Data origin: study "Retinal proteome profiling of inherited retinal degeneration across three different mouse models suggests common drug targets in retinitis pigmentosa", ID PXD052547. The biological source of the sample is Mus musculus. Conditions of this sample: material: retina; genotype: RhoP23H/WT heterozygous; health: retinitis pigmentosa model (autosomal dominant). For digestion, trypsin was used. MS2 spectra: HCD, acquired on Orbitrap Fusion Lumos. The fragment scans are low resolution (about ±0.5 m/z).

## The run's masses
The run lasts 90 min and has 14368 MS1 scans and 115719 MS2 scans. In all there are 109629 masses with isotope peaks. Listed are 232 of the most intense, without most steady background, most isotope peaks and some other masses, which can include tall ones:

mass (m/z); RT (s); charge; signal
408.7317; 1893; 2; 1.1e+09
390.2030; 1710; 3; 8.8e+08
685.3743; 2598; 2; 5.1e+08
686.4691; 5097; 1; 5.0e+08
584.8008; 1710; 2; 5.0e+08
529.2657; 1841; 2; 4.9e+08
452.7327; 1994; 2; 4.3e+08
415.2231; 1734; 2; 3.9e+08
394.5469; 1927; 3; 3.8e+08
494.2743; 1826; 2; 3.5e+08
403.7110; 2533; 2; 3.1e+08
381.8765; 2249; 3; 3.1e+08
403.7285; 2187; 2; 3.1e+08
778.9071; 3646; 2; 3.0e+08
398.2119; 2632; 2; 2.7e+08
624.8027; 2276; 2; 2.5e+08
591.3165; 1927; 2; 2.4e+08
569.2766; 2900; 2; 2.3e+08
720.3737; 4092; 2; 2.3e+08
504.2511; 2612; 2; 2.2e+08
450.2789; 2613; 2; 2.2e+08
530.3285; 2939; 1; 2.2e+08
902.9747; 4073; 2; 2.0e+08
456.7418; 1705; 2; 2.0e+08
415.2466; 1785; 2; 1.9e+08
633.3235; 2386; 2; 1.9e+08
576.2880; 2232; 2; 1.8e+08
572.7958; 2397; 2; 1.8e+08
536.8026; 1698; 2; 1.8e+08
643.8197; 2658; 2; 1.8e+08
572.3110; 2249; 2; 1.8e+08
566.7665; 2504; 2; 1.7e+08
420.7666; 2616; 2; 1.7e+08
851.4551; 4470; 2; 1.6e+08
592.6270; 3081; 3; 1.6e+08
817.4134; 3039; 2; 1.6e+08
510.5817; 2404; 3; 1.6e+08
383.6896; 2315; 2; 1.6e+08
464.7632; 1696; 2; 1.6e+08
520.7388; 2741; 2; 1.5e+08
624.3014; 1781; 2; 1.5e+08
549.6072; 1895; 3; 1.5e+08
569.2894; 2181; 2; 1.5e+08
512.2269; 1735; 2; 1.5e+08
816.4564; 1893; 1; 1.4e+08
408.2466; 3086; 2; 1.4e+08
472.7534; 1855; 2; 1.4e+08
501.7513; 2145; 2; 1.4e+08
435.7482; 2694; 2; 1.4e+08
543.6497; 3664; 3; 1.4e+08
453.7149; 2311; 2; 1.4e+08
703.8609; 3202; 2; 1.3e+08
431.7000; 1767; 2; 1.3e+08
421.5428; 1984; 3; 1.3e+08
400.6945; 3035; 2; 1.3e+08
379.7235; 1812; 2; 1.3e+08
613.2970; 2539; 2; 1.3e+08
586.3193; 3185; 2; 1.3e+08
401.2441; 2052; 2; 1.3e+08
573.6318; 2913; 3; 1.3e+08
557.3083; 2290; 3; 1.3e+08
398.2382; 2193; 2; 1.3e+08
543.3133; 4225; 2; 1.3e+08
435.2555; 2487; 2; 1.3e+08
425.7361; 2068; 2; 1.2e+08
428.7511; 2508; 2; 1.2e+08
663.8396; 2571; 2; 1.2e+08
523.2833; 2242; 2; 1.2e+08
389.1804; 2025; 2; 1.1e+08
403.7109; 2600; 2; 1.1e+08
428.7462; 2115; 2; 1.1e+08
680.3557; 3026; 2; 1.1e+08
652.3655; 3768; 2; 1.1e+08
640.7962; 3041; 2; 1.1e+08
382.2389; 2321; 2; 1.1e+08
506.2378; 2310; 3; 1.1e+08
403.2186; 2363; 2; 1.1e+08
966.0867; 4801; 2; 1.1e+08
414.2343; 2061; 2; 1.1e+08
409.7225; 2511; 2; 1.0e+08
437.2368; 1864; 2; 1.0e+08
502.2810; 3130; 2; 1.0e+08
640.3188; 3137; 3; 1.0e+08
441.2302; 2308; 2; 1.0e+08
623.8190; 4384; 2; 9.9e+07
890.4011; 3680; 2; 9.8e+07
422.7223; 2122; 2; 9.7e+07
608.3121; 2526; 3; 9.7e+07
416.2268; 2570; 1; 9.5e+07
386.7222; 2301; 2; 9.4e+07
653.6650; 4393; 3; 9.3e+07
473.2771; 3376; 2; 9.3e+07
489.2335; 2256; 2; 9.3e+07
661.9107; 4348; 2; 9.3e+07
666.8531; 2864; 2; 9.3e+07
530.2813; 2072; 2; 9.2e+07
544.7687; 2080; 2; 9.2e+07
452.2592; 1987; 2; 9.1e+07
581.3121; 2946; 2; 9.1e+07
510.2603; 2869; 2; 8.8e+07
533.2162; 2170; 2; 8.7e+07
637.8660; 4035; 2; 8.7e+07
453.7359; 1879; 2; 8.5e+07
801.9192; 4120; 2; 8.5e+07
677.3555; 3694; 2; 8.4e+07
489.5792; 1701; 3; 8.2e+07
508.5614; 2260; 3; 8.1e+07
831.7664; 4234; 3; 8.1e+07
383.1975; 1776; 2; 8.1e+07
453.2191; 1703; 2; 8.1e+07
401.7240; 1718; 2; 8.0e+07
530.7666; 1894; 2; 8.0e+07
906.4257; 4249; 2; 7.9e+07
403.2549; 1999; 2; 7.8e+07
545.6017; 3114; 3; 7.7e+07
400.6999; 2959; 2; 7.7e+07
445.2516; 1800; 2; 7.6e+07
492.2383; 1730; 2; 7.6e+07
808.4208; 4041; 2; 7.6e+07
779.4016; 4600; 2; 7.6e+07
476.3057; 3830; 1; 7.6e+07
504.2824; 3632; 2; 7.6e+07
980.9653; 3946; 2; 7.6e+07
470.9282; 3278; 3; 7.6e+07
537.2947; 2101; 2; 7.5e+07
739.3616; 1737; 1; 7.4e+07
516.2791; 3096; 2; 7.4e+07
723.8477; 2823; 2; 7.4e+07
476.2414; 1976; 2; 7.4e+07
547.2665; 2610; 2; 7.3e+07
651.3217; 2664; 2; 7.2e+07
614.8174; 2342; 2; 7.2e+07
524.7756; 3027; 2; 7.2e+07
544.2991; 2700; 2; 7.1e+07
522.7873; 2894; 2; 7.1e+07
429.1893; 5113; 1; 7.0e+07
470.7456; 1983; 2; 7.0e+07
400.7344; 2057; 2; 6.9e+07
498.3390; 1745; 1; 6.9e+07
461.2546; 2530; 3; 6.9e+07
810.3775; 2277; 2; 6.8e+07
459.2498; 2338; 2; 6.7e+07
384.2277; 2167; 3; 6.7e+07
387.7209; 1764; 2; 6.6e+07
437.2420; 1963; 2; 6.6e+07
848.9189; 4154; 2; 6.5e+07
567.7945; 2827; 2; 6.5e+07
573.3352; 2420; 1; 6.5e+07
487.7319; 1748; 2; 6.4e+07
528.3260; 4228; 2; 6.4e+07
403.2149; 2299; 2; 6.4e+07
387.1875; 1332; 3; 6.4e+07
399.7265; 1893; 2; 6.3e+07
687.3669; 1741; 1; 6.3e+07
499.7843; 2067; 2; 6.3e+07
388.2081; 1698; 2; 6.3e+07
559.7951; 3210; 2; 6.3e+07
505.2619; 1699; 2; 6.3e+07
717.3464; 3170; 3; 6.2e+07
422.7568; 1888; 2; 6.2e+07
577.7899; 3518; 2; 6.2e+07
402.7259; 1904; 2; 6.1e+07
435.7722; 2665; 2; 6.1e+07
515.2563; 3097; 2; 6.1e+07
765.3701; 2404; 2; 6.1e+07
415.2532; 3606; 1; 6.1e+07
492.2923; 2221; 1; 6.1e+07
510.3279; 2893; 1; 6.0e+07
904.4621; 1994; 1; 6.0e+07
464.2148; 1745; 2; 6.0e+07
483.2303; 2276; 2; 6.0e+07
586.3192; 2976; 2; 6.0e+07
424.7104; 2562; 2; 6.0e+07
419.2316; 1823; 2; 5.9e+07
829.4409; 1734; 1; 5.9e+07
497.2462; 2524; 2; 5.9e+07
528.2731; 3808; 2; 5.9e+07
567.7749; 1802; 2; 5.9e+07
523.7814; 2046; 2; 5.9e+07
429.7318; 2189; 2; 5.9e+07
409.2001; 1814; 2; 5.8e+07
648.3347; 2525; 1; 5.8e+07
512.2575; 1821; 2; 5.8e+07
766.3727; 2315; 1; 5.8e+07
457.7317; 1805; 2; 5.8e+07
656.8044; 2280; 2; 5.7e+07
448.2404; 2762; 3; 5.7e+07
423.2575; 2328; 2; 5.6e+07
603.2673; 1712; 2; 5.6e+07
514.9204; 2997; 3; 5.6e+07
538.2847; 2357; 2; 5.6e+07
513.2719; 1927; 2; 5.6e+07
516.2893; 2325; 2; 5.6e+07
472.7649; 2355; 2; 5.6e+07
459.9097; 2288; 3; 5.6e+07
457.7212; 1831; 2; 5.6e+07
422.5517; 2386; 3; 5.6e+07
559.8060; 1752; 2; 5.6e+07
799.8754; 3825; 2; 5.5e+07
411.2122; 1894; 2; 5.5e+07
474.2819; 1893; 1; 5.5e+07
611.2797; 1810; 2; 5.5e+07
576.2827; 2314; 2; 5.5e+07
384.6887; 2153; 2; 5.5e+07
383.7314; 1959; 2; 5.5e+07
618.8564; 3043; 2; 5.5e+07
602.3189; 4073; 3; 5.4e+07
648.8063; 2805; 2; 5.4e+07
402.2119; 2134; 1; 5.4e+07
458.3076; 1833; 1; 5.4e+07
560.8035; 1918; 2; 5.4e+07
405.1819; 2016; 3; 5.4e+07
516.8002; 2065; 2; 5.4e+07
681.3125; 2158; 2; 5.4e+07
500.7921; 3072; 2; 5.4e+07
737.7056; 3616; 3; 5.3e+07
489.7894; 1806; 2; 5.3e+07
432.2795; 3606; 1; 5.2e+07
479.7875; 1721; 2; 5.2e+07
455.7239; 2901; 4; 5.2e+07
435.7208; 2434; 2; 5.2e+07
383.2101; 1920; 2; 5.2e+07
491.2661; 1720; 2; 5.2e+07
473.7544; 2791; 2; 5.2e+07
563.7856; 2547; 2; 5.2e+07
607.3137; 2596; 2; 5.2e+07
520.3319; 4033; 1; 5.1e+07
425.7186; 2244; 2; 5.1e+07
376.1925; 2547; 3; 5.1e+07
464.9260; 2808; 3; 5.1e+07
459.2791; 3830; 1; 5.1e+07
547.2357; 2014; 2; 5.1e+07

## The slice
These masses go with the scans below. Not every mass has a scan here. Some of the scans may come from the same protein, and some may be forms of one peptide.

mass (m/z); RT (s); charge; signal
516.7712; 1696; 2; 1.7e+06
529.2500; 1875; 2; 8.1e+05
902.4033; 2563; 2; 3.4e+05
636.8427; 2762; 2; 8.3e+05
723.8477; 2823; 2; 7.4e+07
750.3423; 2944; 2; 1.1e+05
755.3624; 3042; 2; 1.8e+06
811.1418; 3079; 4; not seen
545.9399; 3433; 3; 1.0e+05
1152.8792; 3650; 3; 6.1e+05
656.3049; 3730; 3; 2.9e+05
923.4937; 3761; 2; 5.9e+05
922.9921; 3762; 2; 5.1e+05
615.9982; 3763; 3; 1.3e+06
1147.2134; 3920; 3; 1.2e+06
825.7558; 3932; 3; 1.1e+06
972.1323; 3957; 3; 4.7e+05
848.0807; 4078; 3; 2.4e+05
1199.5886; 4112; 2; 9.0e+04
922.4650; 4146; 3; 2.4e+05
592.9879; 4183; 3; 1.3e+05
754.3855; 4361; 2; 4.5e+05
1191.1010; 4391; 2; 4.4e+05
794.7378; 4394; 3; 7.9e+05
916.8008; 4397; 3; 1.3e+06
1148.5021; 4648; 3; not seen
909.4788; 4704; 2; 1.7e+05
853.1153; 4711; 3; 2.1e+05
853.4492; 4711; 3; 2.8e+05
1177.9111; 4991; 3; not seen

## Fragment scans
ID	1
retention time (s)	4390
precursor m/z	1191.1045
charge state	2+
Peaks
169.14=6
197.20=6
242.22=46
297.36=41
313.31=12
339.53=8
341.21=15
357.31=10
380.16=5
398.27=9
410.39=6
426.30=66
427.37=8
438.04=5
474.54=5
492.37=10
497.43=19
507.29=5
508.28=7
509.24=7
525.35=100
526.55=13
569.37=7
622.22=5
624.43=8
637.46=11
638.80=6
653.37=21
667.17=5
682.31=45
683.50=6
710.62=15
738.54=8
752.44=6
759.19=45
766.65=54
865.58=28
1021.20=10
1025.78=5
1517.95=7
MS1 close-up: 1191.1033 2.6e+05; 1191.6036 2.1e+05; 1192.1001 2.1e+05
Candidate peptides: {"GAIVPAQEVPPPTVPMDYSWAR": 0.90}
Peak assignments:
* 682.31 = y5
* 710.62 = y12^2
* 759.19 = y13^2
* 1021.20 = y18^2
* 242.22 = b3
* 341.21 = b4
* 637.46 = b7
* 766.65 = b8
* 865.58 = b9
* 492.37 = b6-17
* 313.31 = a4
* 410.39 = a5
* 738.54 = a8
* 683.50 = y5 isotope

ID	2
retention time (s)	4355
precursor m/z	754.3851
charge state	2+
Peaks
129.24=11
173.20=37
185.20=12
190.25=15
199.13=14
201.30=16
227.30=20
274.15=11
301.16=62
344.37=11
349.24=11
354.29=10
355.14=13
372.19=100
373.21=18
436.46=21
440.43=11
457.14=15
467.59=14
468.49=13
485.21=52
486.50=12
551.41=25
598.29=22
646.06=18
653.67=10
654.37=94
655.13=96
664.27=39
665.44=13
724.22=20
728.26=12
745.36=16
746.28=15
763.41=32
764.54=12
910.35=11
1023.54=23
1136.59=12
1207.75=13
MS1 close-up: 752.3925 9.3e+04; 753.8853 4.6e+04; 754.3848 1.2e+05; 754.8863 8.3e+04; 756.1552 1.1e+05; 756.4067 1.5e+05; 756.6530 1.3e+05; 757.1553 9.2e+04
Candidate peptides: {"DGQAIIFVIDSSDK": 0.99}
Peak assignments:
* 349.24 = y3
* 436.46 = y4
* 551.41 = y5
* 664.27 = y6
* 763.41 = y7
* 910.35 = y8
* 1023.54 = y9
* 1136.59 = y10
* 1207.75 = y11
* 173.20 = b2
* 301.16 = b3
* 372.19 = b4
* 485.21 = b5
* 598.29 = b6
* 129.24 = y1-18
* 354.29 = b4-18
* 355.14 = b4-17
* 728.26 = b7-17
* 457.14 = a5
* 373.21 = b4 isotope
* 665.44 = y6 isotope
* 764.54 = y7 isotope

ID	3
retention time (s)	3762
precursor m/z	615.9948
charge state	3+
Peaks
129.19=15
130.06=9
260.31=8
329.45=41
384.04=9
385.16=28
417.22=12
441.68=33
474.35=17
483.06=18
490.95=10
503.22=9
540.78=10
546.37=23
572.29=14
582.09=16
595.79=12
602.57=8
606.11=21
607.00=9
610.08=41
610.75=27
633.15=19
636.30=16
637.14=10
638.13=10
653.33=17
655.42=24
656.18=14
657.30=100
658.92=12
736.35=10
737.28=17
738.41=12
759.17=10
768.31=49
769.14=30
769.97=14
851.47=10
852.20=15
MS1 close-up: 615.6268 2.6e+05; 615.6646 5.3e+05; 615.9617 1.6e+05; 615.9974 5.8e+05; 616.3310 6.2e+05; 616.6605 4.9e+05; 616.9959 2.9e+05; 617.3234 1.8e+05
Candidate peptides: {"DLKPSNLLLN[+0.9840]TTC[+57.0215]DLK": 0.30, "DLKPSN[+0.9840]LLLNTTC[+57.0215]DLK": 0.30, "DLKPSNLLIN[+0.9840]TTC[+57.0215]DLK": 0.25, "DLKPSNLLLNTTC[+57.0215]DLK with an M+1 precursor": 0.10}
Peak assignments for the first candidate:
* 260.31 = y2
* 636.30 = y5
* 737.28 = y6
* 852.20 = y7
* 483.06 = y8^2
* 653.33 = y11^2
* 655.42 = b6
* 768.31 = b7
* 441.68 = b8^2
* 606.11 = b11^2
* 546.37 = b10-18^2
* 736.35 = b13^2 or y13-18^2
* 610.08 = precursor-18^3
* 769.14 = b7 isotope

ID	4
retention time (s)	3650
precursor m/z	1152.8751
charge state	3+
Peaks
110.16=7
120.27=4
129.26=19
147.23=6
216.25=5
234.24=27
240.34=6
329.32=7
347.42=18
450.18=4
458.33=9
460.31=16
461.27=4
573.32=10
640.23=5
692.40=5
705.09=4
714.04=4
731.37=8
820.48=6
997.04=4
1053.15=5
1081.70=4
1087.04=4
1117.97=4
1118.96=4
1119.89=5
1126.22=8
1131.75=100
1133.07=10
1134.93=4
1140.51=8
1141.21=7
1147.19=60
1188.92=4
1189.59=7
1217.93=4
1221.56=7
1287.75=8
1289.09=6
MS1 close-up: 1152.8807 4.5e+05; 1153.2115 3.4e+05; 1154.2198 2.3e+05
Candidate peptides: {"KEAESC[+57.0215]DC[+57.0215]LQGFQLTHSLGGGTGSGM[+15.9949]GTLLISK with an M+1 precursor": 0.40, "KEAESC[+57.0215]DC[+57.0215]LQ[+0.9840]GFQLTHSLGGGTGSGM[+15.9949]GTLLISK": 0.25, "KEAESC[+57.0215]DC[+57.0215]LQGFQ[+0.9840]LTHSLGGGTGSGM[+15.9949]GTLLISK": 0.15}
Peak assignments for the first candidate:
* 147.23 = y1
* 234.24 = y2
* 347.42 = y3
* 460.31 = y4
* 573.32 = y5
* 731.37 = y7
* 458.33 = b4
* 820.48 = b7
* 1221.56 = b10
* 1053.15 = b18^2
* 1081.70 = b19^2
* 1217.93 = b23^2
* 129.26 = y1-18
* 216.25 = y2-18
* 240.34 = b2-18
* 110.16 = H immonium
* 120.27 = F immonium
* 461.27 = y4 isotope

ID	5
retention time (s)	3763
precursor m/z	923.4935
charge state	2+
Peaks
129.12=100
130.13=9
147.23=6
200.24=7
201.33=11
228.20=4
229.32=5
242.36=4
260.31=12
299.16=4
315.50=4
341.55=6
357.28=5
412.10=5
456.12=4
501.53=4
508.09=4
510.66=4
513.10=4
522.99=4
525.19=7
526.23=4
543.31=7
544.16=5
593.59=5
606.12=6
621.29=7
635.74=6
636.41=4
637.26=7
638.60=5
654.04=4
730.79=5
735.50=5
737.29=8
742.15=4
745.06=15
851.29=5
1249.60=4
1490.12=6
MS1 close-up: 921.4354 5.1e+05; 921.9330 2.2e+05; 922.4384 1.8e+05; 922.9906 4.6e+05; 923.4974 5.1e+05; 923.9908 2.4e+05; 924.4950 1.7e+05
Candidate peptides: {"DLKPSNLLLNTTC[+57.0215]DLK with an M+1 precursor": 0.75}
Peak assignments:
* 147.23 = y1
* 260.31 = y2
* 636.41 = y5
* 737.29 = y6
* 851.29 = y7
* 745.06 = y13^2
* 229.32 = b2
* 129.12 = y1-18
* 242.36 = y2-18
* 637.26 = b6-18
* 201.33 = a2

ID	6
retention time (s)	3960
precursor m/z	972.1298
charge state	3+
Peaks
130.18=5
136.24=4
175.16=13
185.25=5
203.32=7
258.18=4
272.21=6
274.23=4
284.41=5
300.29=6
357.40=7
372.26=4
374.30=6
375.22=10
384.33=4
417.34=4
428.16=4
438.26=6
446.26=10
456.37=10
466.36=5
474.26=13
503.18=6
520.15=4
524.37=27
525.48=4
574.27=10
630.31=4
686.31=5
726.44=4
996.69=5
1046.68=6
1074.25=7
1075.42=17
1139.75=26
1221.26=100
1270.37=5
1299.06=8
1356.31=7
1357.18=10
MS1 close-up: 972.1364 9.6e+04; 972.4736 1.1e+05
Candidate peptides: not identified

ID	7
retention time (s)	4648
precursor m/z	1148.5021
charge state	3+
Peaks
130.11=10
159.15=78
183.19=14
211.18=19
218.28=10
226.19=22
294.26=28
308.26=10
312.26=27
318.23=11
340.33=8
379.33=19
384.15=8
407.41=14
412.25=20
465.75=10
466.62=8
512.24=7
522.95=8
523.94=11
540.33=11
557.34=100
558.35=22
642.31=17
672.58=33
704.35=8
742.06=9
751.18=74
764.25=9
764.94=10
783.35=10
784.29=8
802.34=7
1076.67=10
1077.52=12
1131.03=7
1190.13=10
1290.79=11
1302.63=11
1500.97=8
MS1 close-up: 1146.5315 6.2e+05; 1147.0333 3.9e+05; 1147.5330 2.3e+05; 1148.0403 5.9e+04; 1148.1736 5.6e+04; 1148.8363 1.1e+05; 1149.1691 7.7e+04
Candidate peptides: {"FC[+57.0215]ASGPYGGEDC[+57.0215]PQ[+0.9840]WMVPITISTSEDPNQAK": 0.35, "FC[+57.0215]ASGPYGGEDC[+57.0215]PQWMVPITISTSEDPNQAK with an M+1 precursor": 0.15, "FC[+57.0215]ASGPYGGEDC[+57.0215]PQWMVPITISTSEDPN[+0.9840]QAK": 0.10, "FC[+57.0215]ASGPYGGEDC[+57.0215]PQWMVPITISTSEDPNQ[+0.9840]AK": 0.05}
Peak assignments for the first candidate:
* 218.28 = y2
* 557.34 = y5
* 672.58 = y6
* 1076.67 = y10
* 1290.79 = y12
* 1500.97 = y14
* 751.18 = y14^2
* 1302.63 = y23^2
* 308.26 = b2
* 379.33 = b3
* 783.35 = b7
* 1077.52 = b19^2
* 130.11 = y1-17
* 540.33 = y5-17
* 159.15 = W immonium
* 558.35 = y5 isotope

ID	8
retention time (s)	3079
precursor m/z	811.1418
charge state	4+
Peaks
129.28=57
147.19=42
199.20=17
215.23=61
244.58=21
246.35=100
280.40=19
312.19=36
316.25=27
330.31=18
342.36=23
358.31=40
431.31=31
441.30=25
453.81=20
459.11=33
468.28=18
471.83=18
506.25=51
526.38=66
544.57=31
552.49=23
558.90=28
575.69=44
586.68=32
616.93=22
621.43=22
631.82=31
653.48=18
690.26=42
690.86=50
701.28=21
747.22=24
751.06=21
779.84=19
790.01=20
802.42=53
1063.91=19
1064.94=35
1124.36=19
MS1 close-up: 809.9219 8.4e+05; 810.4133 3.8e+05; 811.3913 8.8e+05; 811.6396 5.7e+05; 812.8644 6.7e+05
Candidate peptides: {"QTYSGIPIIVANMDTVGTFEMAVVMSQHAM": 0.40, "VETLEQDNGWRSM[+15.9949]SQEHLNGNVLAQLEK": 0.05}
Peak assignments for the first candidate:
* 358.31 = y3
* 690.86 = y12^2
* 747.22 = b7
* 468.28 = y4-18

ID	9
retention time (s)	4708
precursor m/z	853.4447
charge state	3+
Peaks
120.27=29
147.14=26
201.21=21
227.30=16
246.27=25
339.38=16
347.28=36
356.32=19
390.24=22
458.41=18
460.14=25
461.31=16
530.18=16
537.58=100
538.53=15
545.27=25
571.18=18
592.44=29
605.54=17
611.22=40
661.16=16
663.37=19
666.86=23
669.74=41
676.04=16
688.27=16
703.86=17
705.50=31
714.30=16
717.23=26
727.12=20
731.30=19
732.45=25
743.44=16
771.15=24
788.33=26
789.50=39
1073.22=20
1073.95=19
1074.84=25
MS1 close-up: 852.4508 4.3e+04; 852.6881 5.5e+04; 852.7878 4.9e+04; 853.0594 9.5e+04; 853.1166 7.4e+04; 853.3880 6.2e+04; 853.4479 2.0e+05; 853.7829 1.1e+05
Candidate peptides: {"LSQESPQVLLNQFPC[+57.0215]EN[+0.9840]LLTVK": 0.60, "LSQESPQ[+0.9840]VLLNQFPC[+57.0215]ENLLTVK": 0.15, "LSQESPQVLLN[+0.9840]QFPC[+57.0215]ENLLTVK": 0.10, "LSQESPQVLLNQ[+0.9840]FPC[+57.0215]ENLLTVK": 0.05}
Peak assignments for the first candidate:
* 147.14 = y1
* 246.27 = y2
* 347.28 = y3
* 611.22 = y10^2
* 732.45 = y12^2
* 201.21 = b2
* 458.41 = b4
* 545.27 = b5
* 605.54 = b11^2
* 669.74 = b12^2
* 120.27 = F immonium

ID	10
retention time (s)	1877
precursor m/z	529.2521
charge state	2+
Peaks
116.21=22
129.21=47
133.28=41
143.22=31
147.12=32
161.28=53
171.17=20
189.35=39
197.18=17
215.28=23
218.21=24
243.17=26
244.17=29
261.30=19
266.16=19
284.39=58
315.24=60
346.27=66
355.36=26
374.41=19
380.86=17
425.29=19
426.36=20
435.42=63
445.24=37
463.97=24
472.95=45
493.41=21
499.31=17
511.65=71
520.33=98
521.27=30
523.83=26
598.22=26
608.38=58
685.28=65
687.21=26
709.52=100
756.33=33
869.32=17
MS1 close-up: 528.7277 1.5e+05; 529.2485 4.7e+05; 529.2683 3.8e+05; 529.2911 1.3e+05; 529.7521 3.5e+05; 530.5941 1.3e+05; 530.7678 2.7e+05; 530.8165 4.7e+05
Candidate peptides: {"STC[+57.0215]TYVGAAK": 0.99}
Peak assignments:
* 147.12 = y1
* 218.21 = y2
* 346.27 = y4
* 445.24 = y5
* 608.38 = y6
* 709.52 = y7
* 355.36 = y7^2
* 869.32 = y8
* 435.42 = y8^2
* 189.35 = b2
* 129.21 = y1-18
* 426.36 = y8-18^2
* 171.17 = b2-18
* 161.28 = a2
* 520.33 = precursor-18^2

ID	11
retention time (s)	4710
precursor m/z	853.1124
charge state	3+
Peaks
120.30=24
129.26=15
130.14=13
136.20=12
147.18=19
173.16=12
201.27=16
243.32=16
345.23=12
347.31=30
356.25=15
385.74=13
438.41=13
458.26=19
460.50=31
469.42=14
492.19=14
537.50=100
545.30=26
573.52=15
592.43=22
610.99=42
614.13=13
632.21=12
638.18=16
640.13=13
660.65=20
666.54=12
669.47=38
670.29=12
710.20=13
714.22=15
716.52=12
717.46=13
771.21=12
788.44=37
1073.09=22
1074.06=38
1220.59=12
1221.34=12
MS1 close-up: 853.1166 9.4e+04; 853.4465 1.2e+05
Candidate peptides: {"LSQESPQVLLNQFPC[+57.0215]ENLLTVK": 0.90}
Peak assignments:
* 147.18 = y1
* 347.31 = y3
* 460.50 = y4
* 573.52 = y5
* 537.50 = y9^2
* 1220.59 = y10
* 610.99 = y10^2
* 788.44 = y13^2
* 201.27 = b2
* 458.26 = b4
* 545.30 = b5
* 385.74 = b7^2
* 669.47 = b12^2
* 129.26 = y1-18
* 660.65 = b12-18^2
* 173.16 = a2
* 120.30 = F immonium

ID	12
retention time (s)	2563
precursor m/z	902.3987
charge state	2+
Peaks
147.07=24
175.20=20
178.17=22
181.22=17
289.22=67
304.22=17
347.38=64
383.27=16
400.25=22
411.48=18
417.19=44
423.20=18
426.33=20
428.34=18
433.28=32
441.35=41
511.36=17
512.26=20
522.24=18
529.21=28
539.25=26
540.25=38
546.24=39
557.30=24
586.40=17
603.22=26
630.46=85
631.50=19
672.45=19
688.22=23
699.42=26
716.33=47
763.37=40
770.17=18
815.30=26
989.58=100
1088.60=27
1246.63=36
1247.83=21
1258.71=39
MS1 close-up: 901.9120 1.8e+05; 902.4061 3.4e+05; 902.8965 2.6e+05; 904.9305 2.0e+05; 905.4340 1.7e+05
Candidate peptides: {"C[+57.0215]QQEGLVPEGSADEER": 0.99}
Peak assignments:
* 175.20 = y1
* 304.22 = y2
* 433.28 = y3
* 763.37 = y7
* 989.58 = y9
* 1088.60 = y10
* 1258.71 = y12
* 289.22 = b2
* 417.19 = b3
* 546.24 = b4
* 603.22 = b5
* 716.33 = b6
* 815.30 = b7
* 400.25 = b3-17
* 529.21 = b4-17
* 699.42 = b6-17

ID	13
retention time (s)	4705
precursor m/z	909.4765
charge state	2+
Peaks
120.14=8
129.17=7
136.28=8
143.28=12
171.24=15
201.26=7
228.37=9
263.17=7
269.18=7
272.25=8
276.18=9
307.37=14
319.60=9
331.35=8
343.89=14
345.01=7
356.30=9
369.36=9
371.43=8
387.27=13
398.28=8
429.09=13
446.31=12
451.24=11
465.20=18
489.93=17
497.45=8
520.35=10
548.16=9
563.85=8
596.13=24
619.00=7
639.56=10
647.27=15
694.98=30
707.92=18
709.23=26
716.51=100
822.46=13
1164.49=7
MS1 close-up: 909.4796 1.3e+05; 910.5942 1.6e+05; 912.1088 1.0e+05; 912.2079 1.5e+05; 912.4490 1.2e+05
Candidate peptides: {"VATDPK[+43.0058]EVLLLMSAC[+57.0215]K": 0.85}
Peak assignments:
* 307.37 = y2
* 465.20 = y4
* 596.13 = y5
* 709.23 = y6
* 822.46 = y7
* 716.51 = y12^2
* 171.24 = b2
* 272.25 = b3
* 387.27 = b4
* 129.17 = y1-18
* 369.36 = b4-18
* 143.28 = a2

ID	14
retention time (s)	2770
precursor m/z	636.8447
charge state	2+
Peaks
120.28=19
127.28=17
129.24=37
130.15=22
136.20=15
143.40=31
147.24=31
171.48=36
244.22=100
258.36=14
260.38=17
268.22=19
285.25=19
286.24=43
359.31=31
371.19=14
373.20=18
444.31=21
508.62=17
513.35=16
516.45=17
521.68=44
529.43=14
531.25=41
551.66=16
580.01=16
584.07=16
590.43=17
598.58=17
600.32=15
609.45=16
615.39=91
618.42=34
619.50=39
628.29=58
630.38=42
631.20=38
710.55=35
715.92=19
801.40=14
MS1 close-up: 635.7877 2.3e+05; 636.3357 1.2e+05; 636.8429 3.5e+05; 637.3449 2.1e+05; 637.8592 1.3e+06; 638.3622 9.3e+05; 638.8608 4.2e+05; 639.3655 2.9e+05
Candidate peptides: {"GLSDVK[+43.0058]VATDPK": 0.90}
Peak assignments:
* 147.24 = y1
* 244.22 = y2
* 359.31 = y3
* 531.25 = y5
* 630.38 = y6
* 801.40 = y7
* 508.62 = y9^2
* 258.36 = b3
* 373.20 = b4
* 129.24 = y1-18
* 513.35 = y5-18
* 143.40 = a2
* 444.31 = a5
* 628.29 = precursor-18^2

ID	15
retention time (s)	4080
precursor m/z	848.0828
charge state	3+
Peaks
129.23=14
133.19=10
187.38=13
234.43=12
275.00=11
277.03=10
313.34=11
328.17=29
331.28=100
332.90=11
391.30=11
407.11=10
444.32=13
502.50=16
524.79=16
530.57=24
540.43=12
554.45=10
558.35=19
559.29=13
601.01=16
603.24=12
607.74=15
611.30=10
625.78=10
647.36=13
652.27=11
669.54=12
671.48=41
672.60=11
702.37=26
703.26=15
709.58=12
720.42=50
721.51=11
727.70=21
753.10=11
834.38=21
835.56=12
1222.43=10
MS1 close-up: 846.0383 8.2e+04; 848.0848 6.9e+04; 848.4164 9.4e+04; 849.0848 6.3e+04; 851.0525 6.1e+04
Candidate peptides: {"YDKLTVPDDMAANC[+57.0215]IYLNIPSK with an M+1 precursor": 0.65, "YDKLTVPDDMAAN[+0.9840]C[+57.0215]IYLNIPSK": 0.15}
Peak assignments for the first candidate:
* 331.28 = y3
* 444.32 = y4
* 558.35 = y5
* 671.48 = y6
* 834.38 = y7
* 554.45 = y9^2
* 611.30 = y10^2
* 407.11 = b3
* 720.42 = b6
* 625.78 = b11^2
* 129.23 = y1-18
* 540.43 = y5-18
* 702.37 = b6-18
* 672.60 = y6 isotope
* 703.26 = b6-18 isotope
* 721.51 = b6 isotope
* 835.56 = y7 isotope

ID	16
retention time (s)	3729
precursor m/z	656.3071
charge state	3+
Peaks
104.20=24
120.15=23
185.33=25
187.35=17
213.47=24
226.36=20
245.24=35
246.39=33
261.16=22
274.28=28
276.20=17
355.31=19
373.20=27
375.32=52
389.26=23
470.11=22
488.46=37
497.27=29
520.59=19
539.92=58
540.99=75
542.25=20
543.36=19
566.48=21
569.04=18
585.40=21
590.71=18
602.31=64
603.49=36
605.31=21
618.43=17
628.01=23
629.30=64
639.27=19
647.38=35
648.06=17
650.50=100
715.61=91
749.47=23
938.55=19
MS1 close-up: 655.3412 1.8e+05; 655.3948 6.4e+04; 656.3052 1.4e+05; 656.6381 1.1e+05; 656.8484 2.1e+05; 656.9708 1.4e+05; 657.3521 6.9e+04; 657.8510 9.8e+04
Candidate peptides: {"MSMK[+43.0058]EVDEQMLNVQNK": 0.80}
Peak assignments:
* 389.26 = y3
* 488.46 = y4
* 602.31 = y5
* 715.61 = y6
* 749.47 = b6
* 375.32 = b6^2
* 497.27 = b8^2
* 585.40 = y5-17
* 261.16 = y2 or b4^2
* 104.20 = M immonium

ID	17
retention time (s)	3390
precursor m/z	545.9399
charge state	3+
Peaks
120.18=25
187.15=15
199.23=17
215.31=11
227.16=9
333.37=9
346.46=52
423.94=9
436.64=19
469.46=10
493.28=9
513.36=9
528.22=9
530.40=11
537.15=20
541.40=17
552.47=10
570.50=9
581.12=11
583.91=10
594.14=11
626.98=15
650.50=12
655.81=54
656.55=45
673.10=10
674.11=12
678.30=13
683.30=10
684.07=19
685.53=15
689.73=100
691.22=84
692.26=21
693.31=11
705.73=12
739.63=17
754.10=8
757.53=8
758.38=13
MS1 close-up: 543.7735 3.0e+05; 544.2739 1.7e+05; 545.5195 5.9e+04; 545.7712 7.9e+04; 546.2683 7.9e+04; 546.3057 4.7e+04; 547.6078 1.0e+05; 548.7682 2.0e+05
Candidate peptides: {"LQQVTFEVPTC[+57.0215]EGK": 0.90}
Peak assignments:
* 333.37 = y3
* 493.28 = y4
* 594.14 = y5
* 691.22 = y6
* 346.46 = y6^2
* 469.46 = b4
* 570.50 = b5
* 423.94 = b7^2
* 187.15 = y2-17
* 120.18 = F immonium
* 692.26 = y6 isotope

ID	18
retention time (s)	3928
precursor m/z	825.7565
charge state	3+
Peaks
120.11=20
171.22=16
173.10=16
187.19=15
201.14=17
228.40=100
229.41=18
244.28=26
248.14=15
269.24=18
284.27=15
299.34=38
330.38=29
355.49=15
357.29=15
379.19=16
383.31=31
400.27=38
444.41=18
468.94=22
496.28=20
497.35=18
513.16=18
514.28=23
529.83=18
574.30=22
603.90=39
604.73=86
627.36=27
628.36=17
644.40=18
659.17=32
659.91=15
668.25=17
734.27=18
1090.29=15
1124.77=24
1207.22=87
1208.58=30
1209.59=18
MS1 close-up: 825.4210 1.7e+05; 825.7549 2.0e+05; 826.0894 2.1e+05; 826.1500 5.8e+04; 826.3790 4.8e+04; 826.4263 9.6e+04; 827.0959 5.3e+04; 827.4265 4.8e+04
Candidate peptides: {"LNATNIELATVQPGQNFHMFTK with an M+1 precursor": 0.60, "LNATNIELATVQPGQN[+0.9840]FHMFTK": 0.15, "LNATNIELATVQPGQ[+0.9840]NFHMFTK": 0.10}
Peak assignments for the first candidate:
* 248.14 = y2
* 603.90 = y10^2
* 668.25 = y11^2
* 299.34 = b3
* 400.27 = b4
* 514.28 = b5
* 627.36 = b6
* 383.31 = b4-17
* 496.28 = b5-18
* 120.11 = F immonium

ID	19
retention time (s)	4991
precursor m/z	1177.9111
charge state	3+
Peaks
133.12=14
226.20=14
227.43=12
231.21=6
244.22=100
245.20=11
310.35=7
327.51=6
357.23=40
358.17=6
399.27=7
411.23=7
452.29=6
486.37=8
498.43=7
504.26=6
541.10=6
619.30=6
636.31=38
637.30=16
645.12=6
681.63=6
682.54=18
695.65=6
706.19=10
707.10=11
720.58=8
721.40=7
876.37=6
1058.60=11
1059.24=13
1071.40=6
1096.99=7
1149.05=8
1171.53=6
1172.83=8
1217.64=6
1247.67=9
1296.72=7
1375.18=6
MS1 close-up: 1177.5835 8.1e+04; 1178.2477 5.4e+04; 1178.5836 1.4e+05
Candidate peptides: {"DQIPSPGLMVFPKPQTALEYTFSMSEPQTYK with an M+1 precursor": 0.80, "DQIPSPGLMVFPKPQ[+0.9840]TALEYTFSMSEPQTYK": 0.05}
Peak assignments for the first candidate:
* 310.35 = y2
* 411.23 = y3
* 636.31 = y5
* 1217.64 = y10
* 1296.72 = y22^2
* 1059.24 = y28^3
* 244.22 = b2
* 357.23 = b3
* 706.19 = b13^2
* 619.30 = y5-17
* 226.20 = b2-18
* 358.17 = b3 isotope
* 637.30 = y5 isotope

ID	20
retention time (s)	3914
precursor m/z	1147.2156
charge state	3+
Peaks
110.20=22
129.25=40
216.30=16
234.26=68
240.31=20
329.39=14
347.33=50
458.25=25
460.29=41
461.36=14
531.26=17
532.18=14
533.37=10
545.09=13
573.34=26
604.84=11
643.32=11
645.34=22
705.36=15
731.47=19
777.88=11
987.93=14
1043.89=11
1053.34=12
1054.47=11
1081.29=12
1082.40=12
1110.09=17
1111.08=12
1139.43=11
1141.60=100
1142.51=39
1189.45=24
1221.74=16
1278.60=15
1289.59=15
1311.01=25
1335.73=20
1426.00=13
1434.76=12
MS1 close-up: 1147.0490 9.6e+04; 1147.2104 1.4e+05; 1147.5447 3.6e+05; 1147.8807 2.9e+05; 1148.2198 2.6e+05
Candidate peptides: {"KEAESC[+57.0215]DC[+57.0215]LQGFQLTHSLGGGTGSGMGTLLISK": 0.99}
Peak assignments:
* 234.26 = y2
* 347.33 = y3
* 460.29 = y4
* 573.34 = y5
* 731.47 = y7
* 1221.74 = y13
* 1335.73 = y15
* 1311.01 = y26^2
* 458.25 = b4
* 705.36 = b6
* 1278.60 = b11
* 1053.34 = b18^2
* 1189.45 = b22^2
* 1289.59 = b25^2
* 129.25 = y1-18
* 216.30 = y2-18
* 1110.09 = b20^2 or y23^2
* 1141.60 = precursor-18^3
* 110.20 = H immonium
* 461.36 = y4 isotope

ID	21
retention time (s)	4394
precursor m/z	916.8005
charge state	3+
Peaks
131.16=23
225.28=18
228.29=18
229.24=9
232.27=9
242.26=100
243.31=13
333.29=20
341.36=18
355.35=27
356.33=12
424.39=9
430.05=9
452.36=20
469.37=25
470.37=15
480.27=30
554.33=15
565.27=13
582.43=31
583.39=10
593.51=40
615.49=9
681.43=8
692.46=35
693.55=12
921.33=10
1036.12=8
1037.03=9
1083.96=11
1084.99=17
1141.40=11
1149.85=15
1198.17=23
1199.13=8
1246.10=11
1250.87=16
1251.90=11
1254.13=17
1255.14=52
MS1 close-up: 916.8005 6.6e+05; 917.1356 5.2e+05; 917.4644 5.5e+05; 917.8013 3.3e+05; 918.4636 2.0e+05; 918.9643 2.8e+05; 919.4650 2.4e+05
Candidate peptides: {"LQLNIVEMKDENATLDGGDVLFTGR": 0.99}
Peak assignments:
* 232.27 = y2
* 333.29 = y3
* 480.27 = y4
* 593.51 = y5
* 692.46 = y6
* 1083.96 = y20^2
* 1254.13 = y23^2
* 242.26 = b2
* 355.35 = b3
* 469.37 = b4
* 582.43 = b5
* 681.43 = b6
* 341.36 = b6^2
* 225.28 = b2-17
* 452.36 = b4-17
* 583.39 = b5 isotope
* 693.55 = y6 isotope

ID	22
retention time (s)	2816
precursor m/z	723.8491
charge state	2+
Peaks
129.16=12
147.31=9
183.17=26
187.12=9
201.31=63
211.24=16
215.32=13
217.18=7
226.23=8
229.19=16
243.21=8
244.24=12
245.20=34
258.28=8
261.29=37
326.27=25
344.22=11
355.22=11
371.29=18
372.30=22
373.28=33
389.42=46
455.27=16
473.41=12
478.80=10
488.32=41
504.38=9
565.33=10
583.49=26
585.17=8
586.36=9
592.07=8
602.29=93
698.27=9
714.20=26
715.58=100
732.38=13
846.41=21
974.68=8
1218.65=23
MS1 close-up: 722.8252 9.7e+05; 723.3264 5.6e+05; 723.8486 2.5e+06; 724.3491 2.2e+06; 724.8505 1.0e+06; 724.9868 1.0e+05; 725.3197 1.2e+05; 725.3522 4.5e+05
Candidate peptides: {"EVDEQMLNVQNK": 0.99}
Peak assignments:
* 147.31 = y1
* 261.29 = y2
* 389.42 = y3
* 488.32 = y4
* 602.29 = y5
* 715.58 = y6
* 846.41 = y7
* 974.68 = y8
* 1218.65 = y10
* 229.19 = b2
* 344.22 = b3
* 473.41 = b4
* 732.38 = b6
* 129.16 = y1-18
* 243.21 = y2-18
* 244.24 = y2-17
* 371.29 = y3-18
* 372.30 = y3-17
* 211.24 = b2-18
* 326.27 = b3-18
* 455.27 = b4-18
* 583.49 = b5-18
* 714.20 = b6-18
* 201.31 = a2

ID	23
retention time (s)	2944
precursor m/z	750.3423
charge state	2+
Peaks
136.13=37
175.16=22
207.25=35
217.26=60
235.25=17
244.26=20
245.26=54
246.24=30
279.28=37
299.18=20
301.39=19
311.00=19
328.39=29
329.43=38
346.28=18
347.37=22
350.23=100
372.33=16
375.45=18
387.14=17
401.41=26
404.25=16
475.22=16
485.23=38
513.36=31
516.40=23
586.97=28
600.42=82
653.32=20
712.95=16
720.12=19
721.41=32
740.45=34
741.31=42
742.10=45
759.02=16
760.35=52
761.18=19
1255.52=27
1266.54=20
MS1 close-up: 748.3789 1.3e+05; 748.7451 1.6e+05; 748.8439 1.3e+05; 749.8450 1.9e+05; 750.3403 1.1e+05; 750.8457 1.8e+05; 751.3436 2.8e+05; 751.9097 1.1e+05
Candidate peptides: {"MLTAQDVSYDEAR with an M+1 precursor": 0.55, "MLTAQ[+0.9840]DVSYDEAR": 0.30}
Peak assignments for the first candidate:
* 175.16 = y1
* 375.45 = y3
* 653.32 = y5
* 740.45 = y6
* 245.26 = b2
* 346.28 = b3
* 328.39 = b3-18
* 217.26 = a2
* 741.31 = precursor-18^2
* 136.13 = Y immonium

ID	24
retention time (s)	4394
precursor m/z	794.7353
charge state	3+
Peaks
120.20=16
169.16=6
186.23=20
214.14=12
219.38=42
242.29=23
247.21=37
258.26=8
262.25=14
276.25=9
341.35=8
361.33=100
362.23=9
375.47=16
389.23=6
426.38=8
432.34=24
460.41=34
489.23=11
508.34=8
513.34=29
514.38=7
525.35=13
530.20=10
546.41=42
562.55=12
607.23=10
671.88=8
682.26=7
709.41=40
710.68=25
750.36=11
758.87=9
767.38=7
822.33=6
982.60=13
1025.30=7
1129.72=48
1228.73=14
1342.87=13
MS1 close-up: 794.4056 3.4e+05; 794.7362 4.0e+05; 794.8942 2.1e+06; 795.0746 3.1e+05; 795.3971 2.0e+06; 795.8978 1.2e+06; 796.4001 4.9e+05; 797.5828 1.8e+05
Candidate peptides: {"GAIVPAQEVPPPTVPMDYSWAR with an M+1 precursor": 0.55, "GAIVPAQ[+0.9840]EVPPPTVPMDYSWAR": 0.30}
Peak assignments for the first candidate:
* 432.34 = y3
* 682.26 = y5
* 1025.30 = y8
* 513.34 = y8^2
* 710.68 = y12^2
* 758.87 = y13^2
* 242.29 = b3
* 341.35 = b4
* 530.20 = b11^2
* 214.14 = a3
* 750.36 = y13-17^2 or y13-18^2

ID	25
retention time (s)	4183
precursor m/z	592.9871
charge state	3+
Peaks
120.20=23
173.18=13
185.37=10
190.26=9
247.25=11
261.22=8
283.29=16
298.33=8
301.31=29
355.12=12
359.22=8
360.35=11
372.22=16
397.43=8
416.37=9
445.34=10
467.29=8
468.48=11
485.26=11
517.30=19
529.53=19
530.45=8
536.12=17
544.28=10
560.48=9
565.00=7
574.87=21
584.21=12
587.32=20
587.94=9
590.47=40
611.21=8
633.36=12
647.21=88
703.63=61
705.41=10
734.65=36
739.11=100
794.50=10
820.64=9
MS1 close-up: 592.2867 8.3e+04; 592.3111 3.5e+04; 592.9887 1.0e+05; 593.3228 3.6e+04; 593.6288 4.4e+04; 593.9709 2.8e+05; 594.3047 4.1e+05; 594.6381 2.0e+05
Compared with scan 2, this peptide measures about 269.18 Da heavier. Shared peaks include that scan's b2, b3, b4 and b5. Moved by the same mass: scan 2's y4 to 705.41 (y6 here).
Candidate peptides: {"DGQAIIFVIDSSDKLR": 0.99}
Peak assignments:
* 416.37 = y3
* 705.41 = y6
* 590.47 = y10^2
* 647.21 = y11^2
* 703.63 = y12^2
* 739.11 = y13^2
* 173.18 = b2
* 301.31 = b3
* 372.22 = b4
* 485.26 = b5
* 355.12 = b4-17
* 587.32 = precursor-18^3
* 120.20 = F immonium

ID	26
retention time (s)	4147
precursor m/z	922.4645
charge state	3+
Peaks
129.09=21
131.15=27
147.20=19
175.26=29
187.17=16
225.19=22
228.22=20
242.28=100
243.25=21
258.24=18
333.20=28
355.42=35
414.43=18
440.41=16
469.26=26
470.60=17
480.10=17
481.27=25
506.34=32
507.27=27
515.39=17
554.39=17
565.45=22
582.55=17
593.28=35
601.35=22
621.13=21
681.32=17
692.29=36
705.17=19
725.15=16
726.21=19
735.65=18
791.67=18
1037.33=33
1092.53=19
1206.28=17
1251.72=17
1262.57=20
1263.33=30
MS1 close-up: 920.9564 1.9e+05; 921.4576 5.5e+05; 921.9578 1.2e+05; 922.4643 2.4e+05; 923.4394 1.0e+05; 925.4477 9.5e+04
Candidate peptides: {"LQLNIVEM[+15.9949]KDEN[+0.9840]ATLDGGDVLFTGR": 0.25, "LQLNIVEM[+15.9949]KDENATLDGGDVLFTGR with an M+1 precursor": 0.05}
Peak assignments for the first candidate:
* 175.26 = y1
* 333.20 = y3
* 480.10 = y4
* 593.28 = y5
* 692.29 = y6
* 1092.53 = y20^2
* 1206.28 = y22^2
* 1262.57 = y23^2
* 242.28 = b2
* 355.42 = b3
* 469.26 = b4
* 582.55 = b5
* 681.32 = b6
* 1037.33 = b19^2
* 225.19 = b2-17
* 565.45 = b5-17
* 554.39 = a5

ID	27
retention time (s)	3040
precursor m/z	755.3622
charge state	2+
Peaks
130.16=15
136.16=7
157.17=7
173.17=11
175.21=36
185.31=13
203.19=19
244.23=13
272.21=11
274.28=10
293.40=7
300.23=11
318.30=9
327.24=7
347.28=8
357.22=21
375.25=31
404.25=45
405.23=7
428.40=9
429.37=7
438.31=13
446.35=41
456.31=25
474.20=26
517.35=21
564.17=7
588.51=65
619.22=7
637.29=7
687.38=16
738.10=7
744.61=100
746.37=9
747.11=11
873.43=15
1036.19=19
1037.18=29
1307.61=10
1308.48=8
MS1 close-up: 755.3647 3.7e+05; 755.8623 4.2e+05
Candidate peptides: {"TTDGVYEGVAIGGDR": 0.99}
Peak assignments:
* 404.25 = y4
* 517.35 = y5
* 588.51 = y6
* 687.38 = y7
* 744.61 = y8
* 873.43 = y9
* 1307.61 = y13
* 203.19 = b2
* 318.30 = b3
* 375.25 = b4
* 474.20 = b5
* 637.29 = b6
* 157.17 = y1-18
* 272.21 = y2-18
* 428.40 = y9-18^2
* 185.31 = b2-18
* 300.23 = b3-18
* 357.22 = b4-18
* 456.31 = b5-18
* 619.22 = b6-18
* 446.35 = a5
* 175.21 = y1 or a2
* 746.37 = precursor-18^2
* 136.16 = Y immonium
* 405.23 = y4 isotope
* 1308.48 = y13 isotope

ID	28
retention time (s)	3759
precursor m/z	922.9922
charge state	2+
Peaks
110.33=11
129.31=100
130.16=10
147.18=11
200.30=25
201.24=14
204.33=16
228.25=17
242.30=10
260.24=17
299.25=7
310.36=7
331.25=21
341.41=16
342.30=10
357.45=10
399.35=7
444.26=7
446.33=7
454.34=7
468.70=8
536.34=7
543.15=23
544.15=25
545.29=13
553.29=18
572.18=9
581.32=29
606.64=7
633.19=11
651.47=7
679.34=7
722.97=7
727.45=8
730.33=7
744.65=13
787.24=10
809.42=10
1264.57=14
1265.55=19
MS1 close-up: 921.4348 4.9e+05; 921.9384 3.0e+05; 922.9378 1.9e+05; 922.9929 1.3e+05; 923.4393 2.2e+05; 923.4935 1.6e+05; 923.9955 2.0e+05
Candidate peptides: {"DLKPSNLLLNTTC[+57.0215]DLK": 0.45, "DLKPSNLLINTTC[+57.0215]DLK": 0.45}
Peak assignments for the first candidate:
* 147.18 = y1
* 260.24 = y2
* 809.42 = y14^2
* 357.45 = b3
* 454.34 = b4
* 129.31 = y1-18
* 242.30 = y2-18

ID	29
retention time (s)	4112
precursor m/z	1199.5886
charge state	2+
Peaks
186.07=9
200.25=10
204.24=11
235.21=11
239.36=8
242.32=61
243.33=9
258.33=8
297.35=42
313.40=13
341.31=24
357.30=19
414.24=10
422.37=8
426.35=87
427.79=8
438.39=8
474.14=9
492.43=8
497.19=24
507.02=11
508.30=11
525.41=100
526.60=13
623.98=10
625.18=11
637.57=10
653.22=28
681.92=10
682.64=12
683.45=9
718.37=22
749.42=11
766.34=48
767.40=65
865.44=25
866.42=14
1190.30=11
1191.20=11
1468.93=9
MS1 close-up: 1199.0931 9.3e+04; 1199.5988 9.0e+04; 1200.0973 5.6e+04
Candidate peptides: {"GAIVPAQ[+0.9840]EVPPPTVPM[+15.9949]DYSWAR": 0.30}
Peak assignments:
* 718.37 = y12^2
* 242.32 = b3
* 341.31 = b4
* 438.39 = b5
* 767.40 = b8
* 414.24 = y3-18
* 749.42 = b8-18
* 313.40 = a4

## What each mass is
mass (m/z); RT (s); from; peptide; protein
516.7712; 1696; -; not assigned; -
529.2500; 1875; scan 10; STC[+57.0215]TYVGAAK; Gmpr (or a close relative)
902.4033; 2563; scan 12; C[+57.0215]QQEGLVPEGSADEER; Fbxo2
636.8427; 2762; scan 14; GLSDVK[+43.0058]VATDPK; Synpr
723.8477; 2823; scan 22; EVDEQMLNVQNK; Tubb5 (or a close relative)
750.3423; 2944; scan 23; MLTAQDVSYDEAR with an M+1 precursor (uncertain); Sptbn2
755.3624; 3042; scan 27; TTDGVYEGVAIGGDR; Acly
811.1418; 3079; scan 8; QTYSGIPIIVANMDTVGTFEMAVVMSQHAM (only a guess); Gmpr, if the peptide is right
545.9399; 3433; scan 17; LQQVTFEVPTC[+57.0215]EGK; Synpr
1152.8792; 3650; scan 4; KEAESC[+57.0215]DC[+57.0215]LQGFQLTHSLGGGTGSGM[+15.9949]GTLLISK with an M+1 precursor (modification uncertain); Tubb5 (or a close relative)
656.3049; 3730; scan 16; MSMK[+43.0058]EVDEQMLNVQNK (uncertain); Tubb5 (or a close relative), if the peptide is right
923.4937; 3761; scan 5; DLKPSNLLLNTTC[+57.0215]DLK with an M+1 precursor (uncertain); Mapk1 (or a close relative), if the peptide is right
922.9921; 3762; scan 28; DLKPSNLLLNTTC[+57.0215]DLK (I or L uncertain); Mapk1 (or a close relative)
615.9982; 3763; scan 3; DLKPSNLLLN[+0.9840]TTC[+57.0215]DLK (modification uncertain); Mapk1 (or a close relative)
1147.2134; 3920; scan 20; KEAESC[+57.0215]DC[+57.0215]LQGFQLTHSLGGGTGSGMGTLLISK; Tubb5 (or a close relative)
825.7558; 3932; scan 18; LNATNIELATVQPGQNFHMFTK with an M+1 precursor (modification uncertain); Psma5
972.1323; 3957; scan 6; not assigned; -
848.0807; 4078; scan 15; YDKLTVPDDMAANC[+57.0215]IYLNIPSK with an M+1 precursor (uncertain); Ddah1, if the peptide is right
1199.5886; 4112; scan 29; GAIVPAQ[+0.9840]EVPPPTVPM[+15.9949]DYSWAR (only a guess); Acly, if the peptide is right
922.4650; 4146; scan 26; LQLNIVEM[+15.9949]KDEN[+0.9840]ATLDGGDVLFTGR (only a guess); Ddah1, if the peptide is right
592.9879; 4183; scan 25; DGQAIIFVIDSSDKLR; Arl6 (or a close relative)
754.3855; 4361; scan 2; DGQAIIFVIDSSDK; Arl6 (or a close relative)
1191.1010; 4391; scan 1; GAIVPAQEVPPPTVPMDYSWAR; Acly
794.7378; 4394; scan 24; GAIVPAQEVPPPTVPMDYSWAR with an M+1 precursor (uncertain); Acly
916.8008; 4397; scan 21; LQLNIVEMKDENATLDGGDVLFTGR; Ddah1
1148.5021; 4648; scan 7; FC[+57.0215]ASGPYGGEDC[+57.0215]PQ[+0.9840]WMVPITISTSEDPNQAK (only a guess); Npepps, if the peptide is right
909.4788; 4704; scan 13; VATDPK[+43.0058]EVLLLMSAC[+57.0215]K; Synpr
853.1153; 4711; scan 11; LSQESPQVLLNQFPC[+57.0215]ENLLTVK; Ttll12
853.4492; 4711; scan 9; LSQESPQVLLNQFPC[+57.0215]EN[+0.9840]LLTVK (site uncertain); Ttll12
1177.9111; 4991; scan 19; DQIPSPGLMVFPKPQTALEYTFSMSEPQTYK with an M+1 precursor (modification uncertain); Atp1b3

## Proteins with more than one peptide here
- Scans 1, 24 and 27: 2 peptides of ATP-citrate synthase (Acly, Q91V92). These scans cover residues 667-681 and 798-819 of its 1091 residues. Scan 29 may belong here too.
- Scans 2 and 25: 2 peptides of Isoform 2 of ADP-ribosylation factor-like protein 6 (Arl6, O88848-2). These scans cover residues 86-101 of its 193 residues. Each could also come from a close relative.
- Scans 4, 20 and 22: 2 peptides of Tubulin beta-5 chain (Tubb5, P99024). These scans cover residues 122-154 and 325-336 of its 444 residues. Each could also come from a close relative. Scan 16 may belong here too.
- Scans 13, 14 and 17: 3 peptides of Synaptoporin (Synpr, Q8BGN8). These scans cover residues 51-64 and 138-159 of its 265 residues.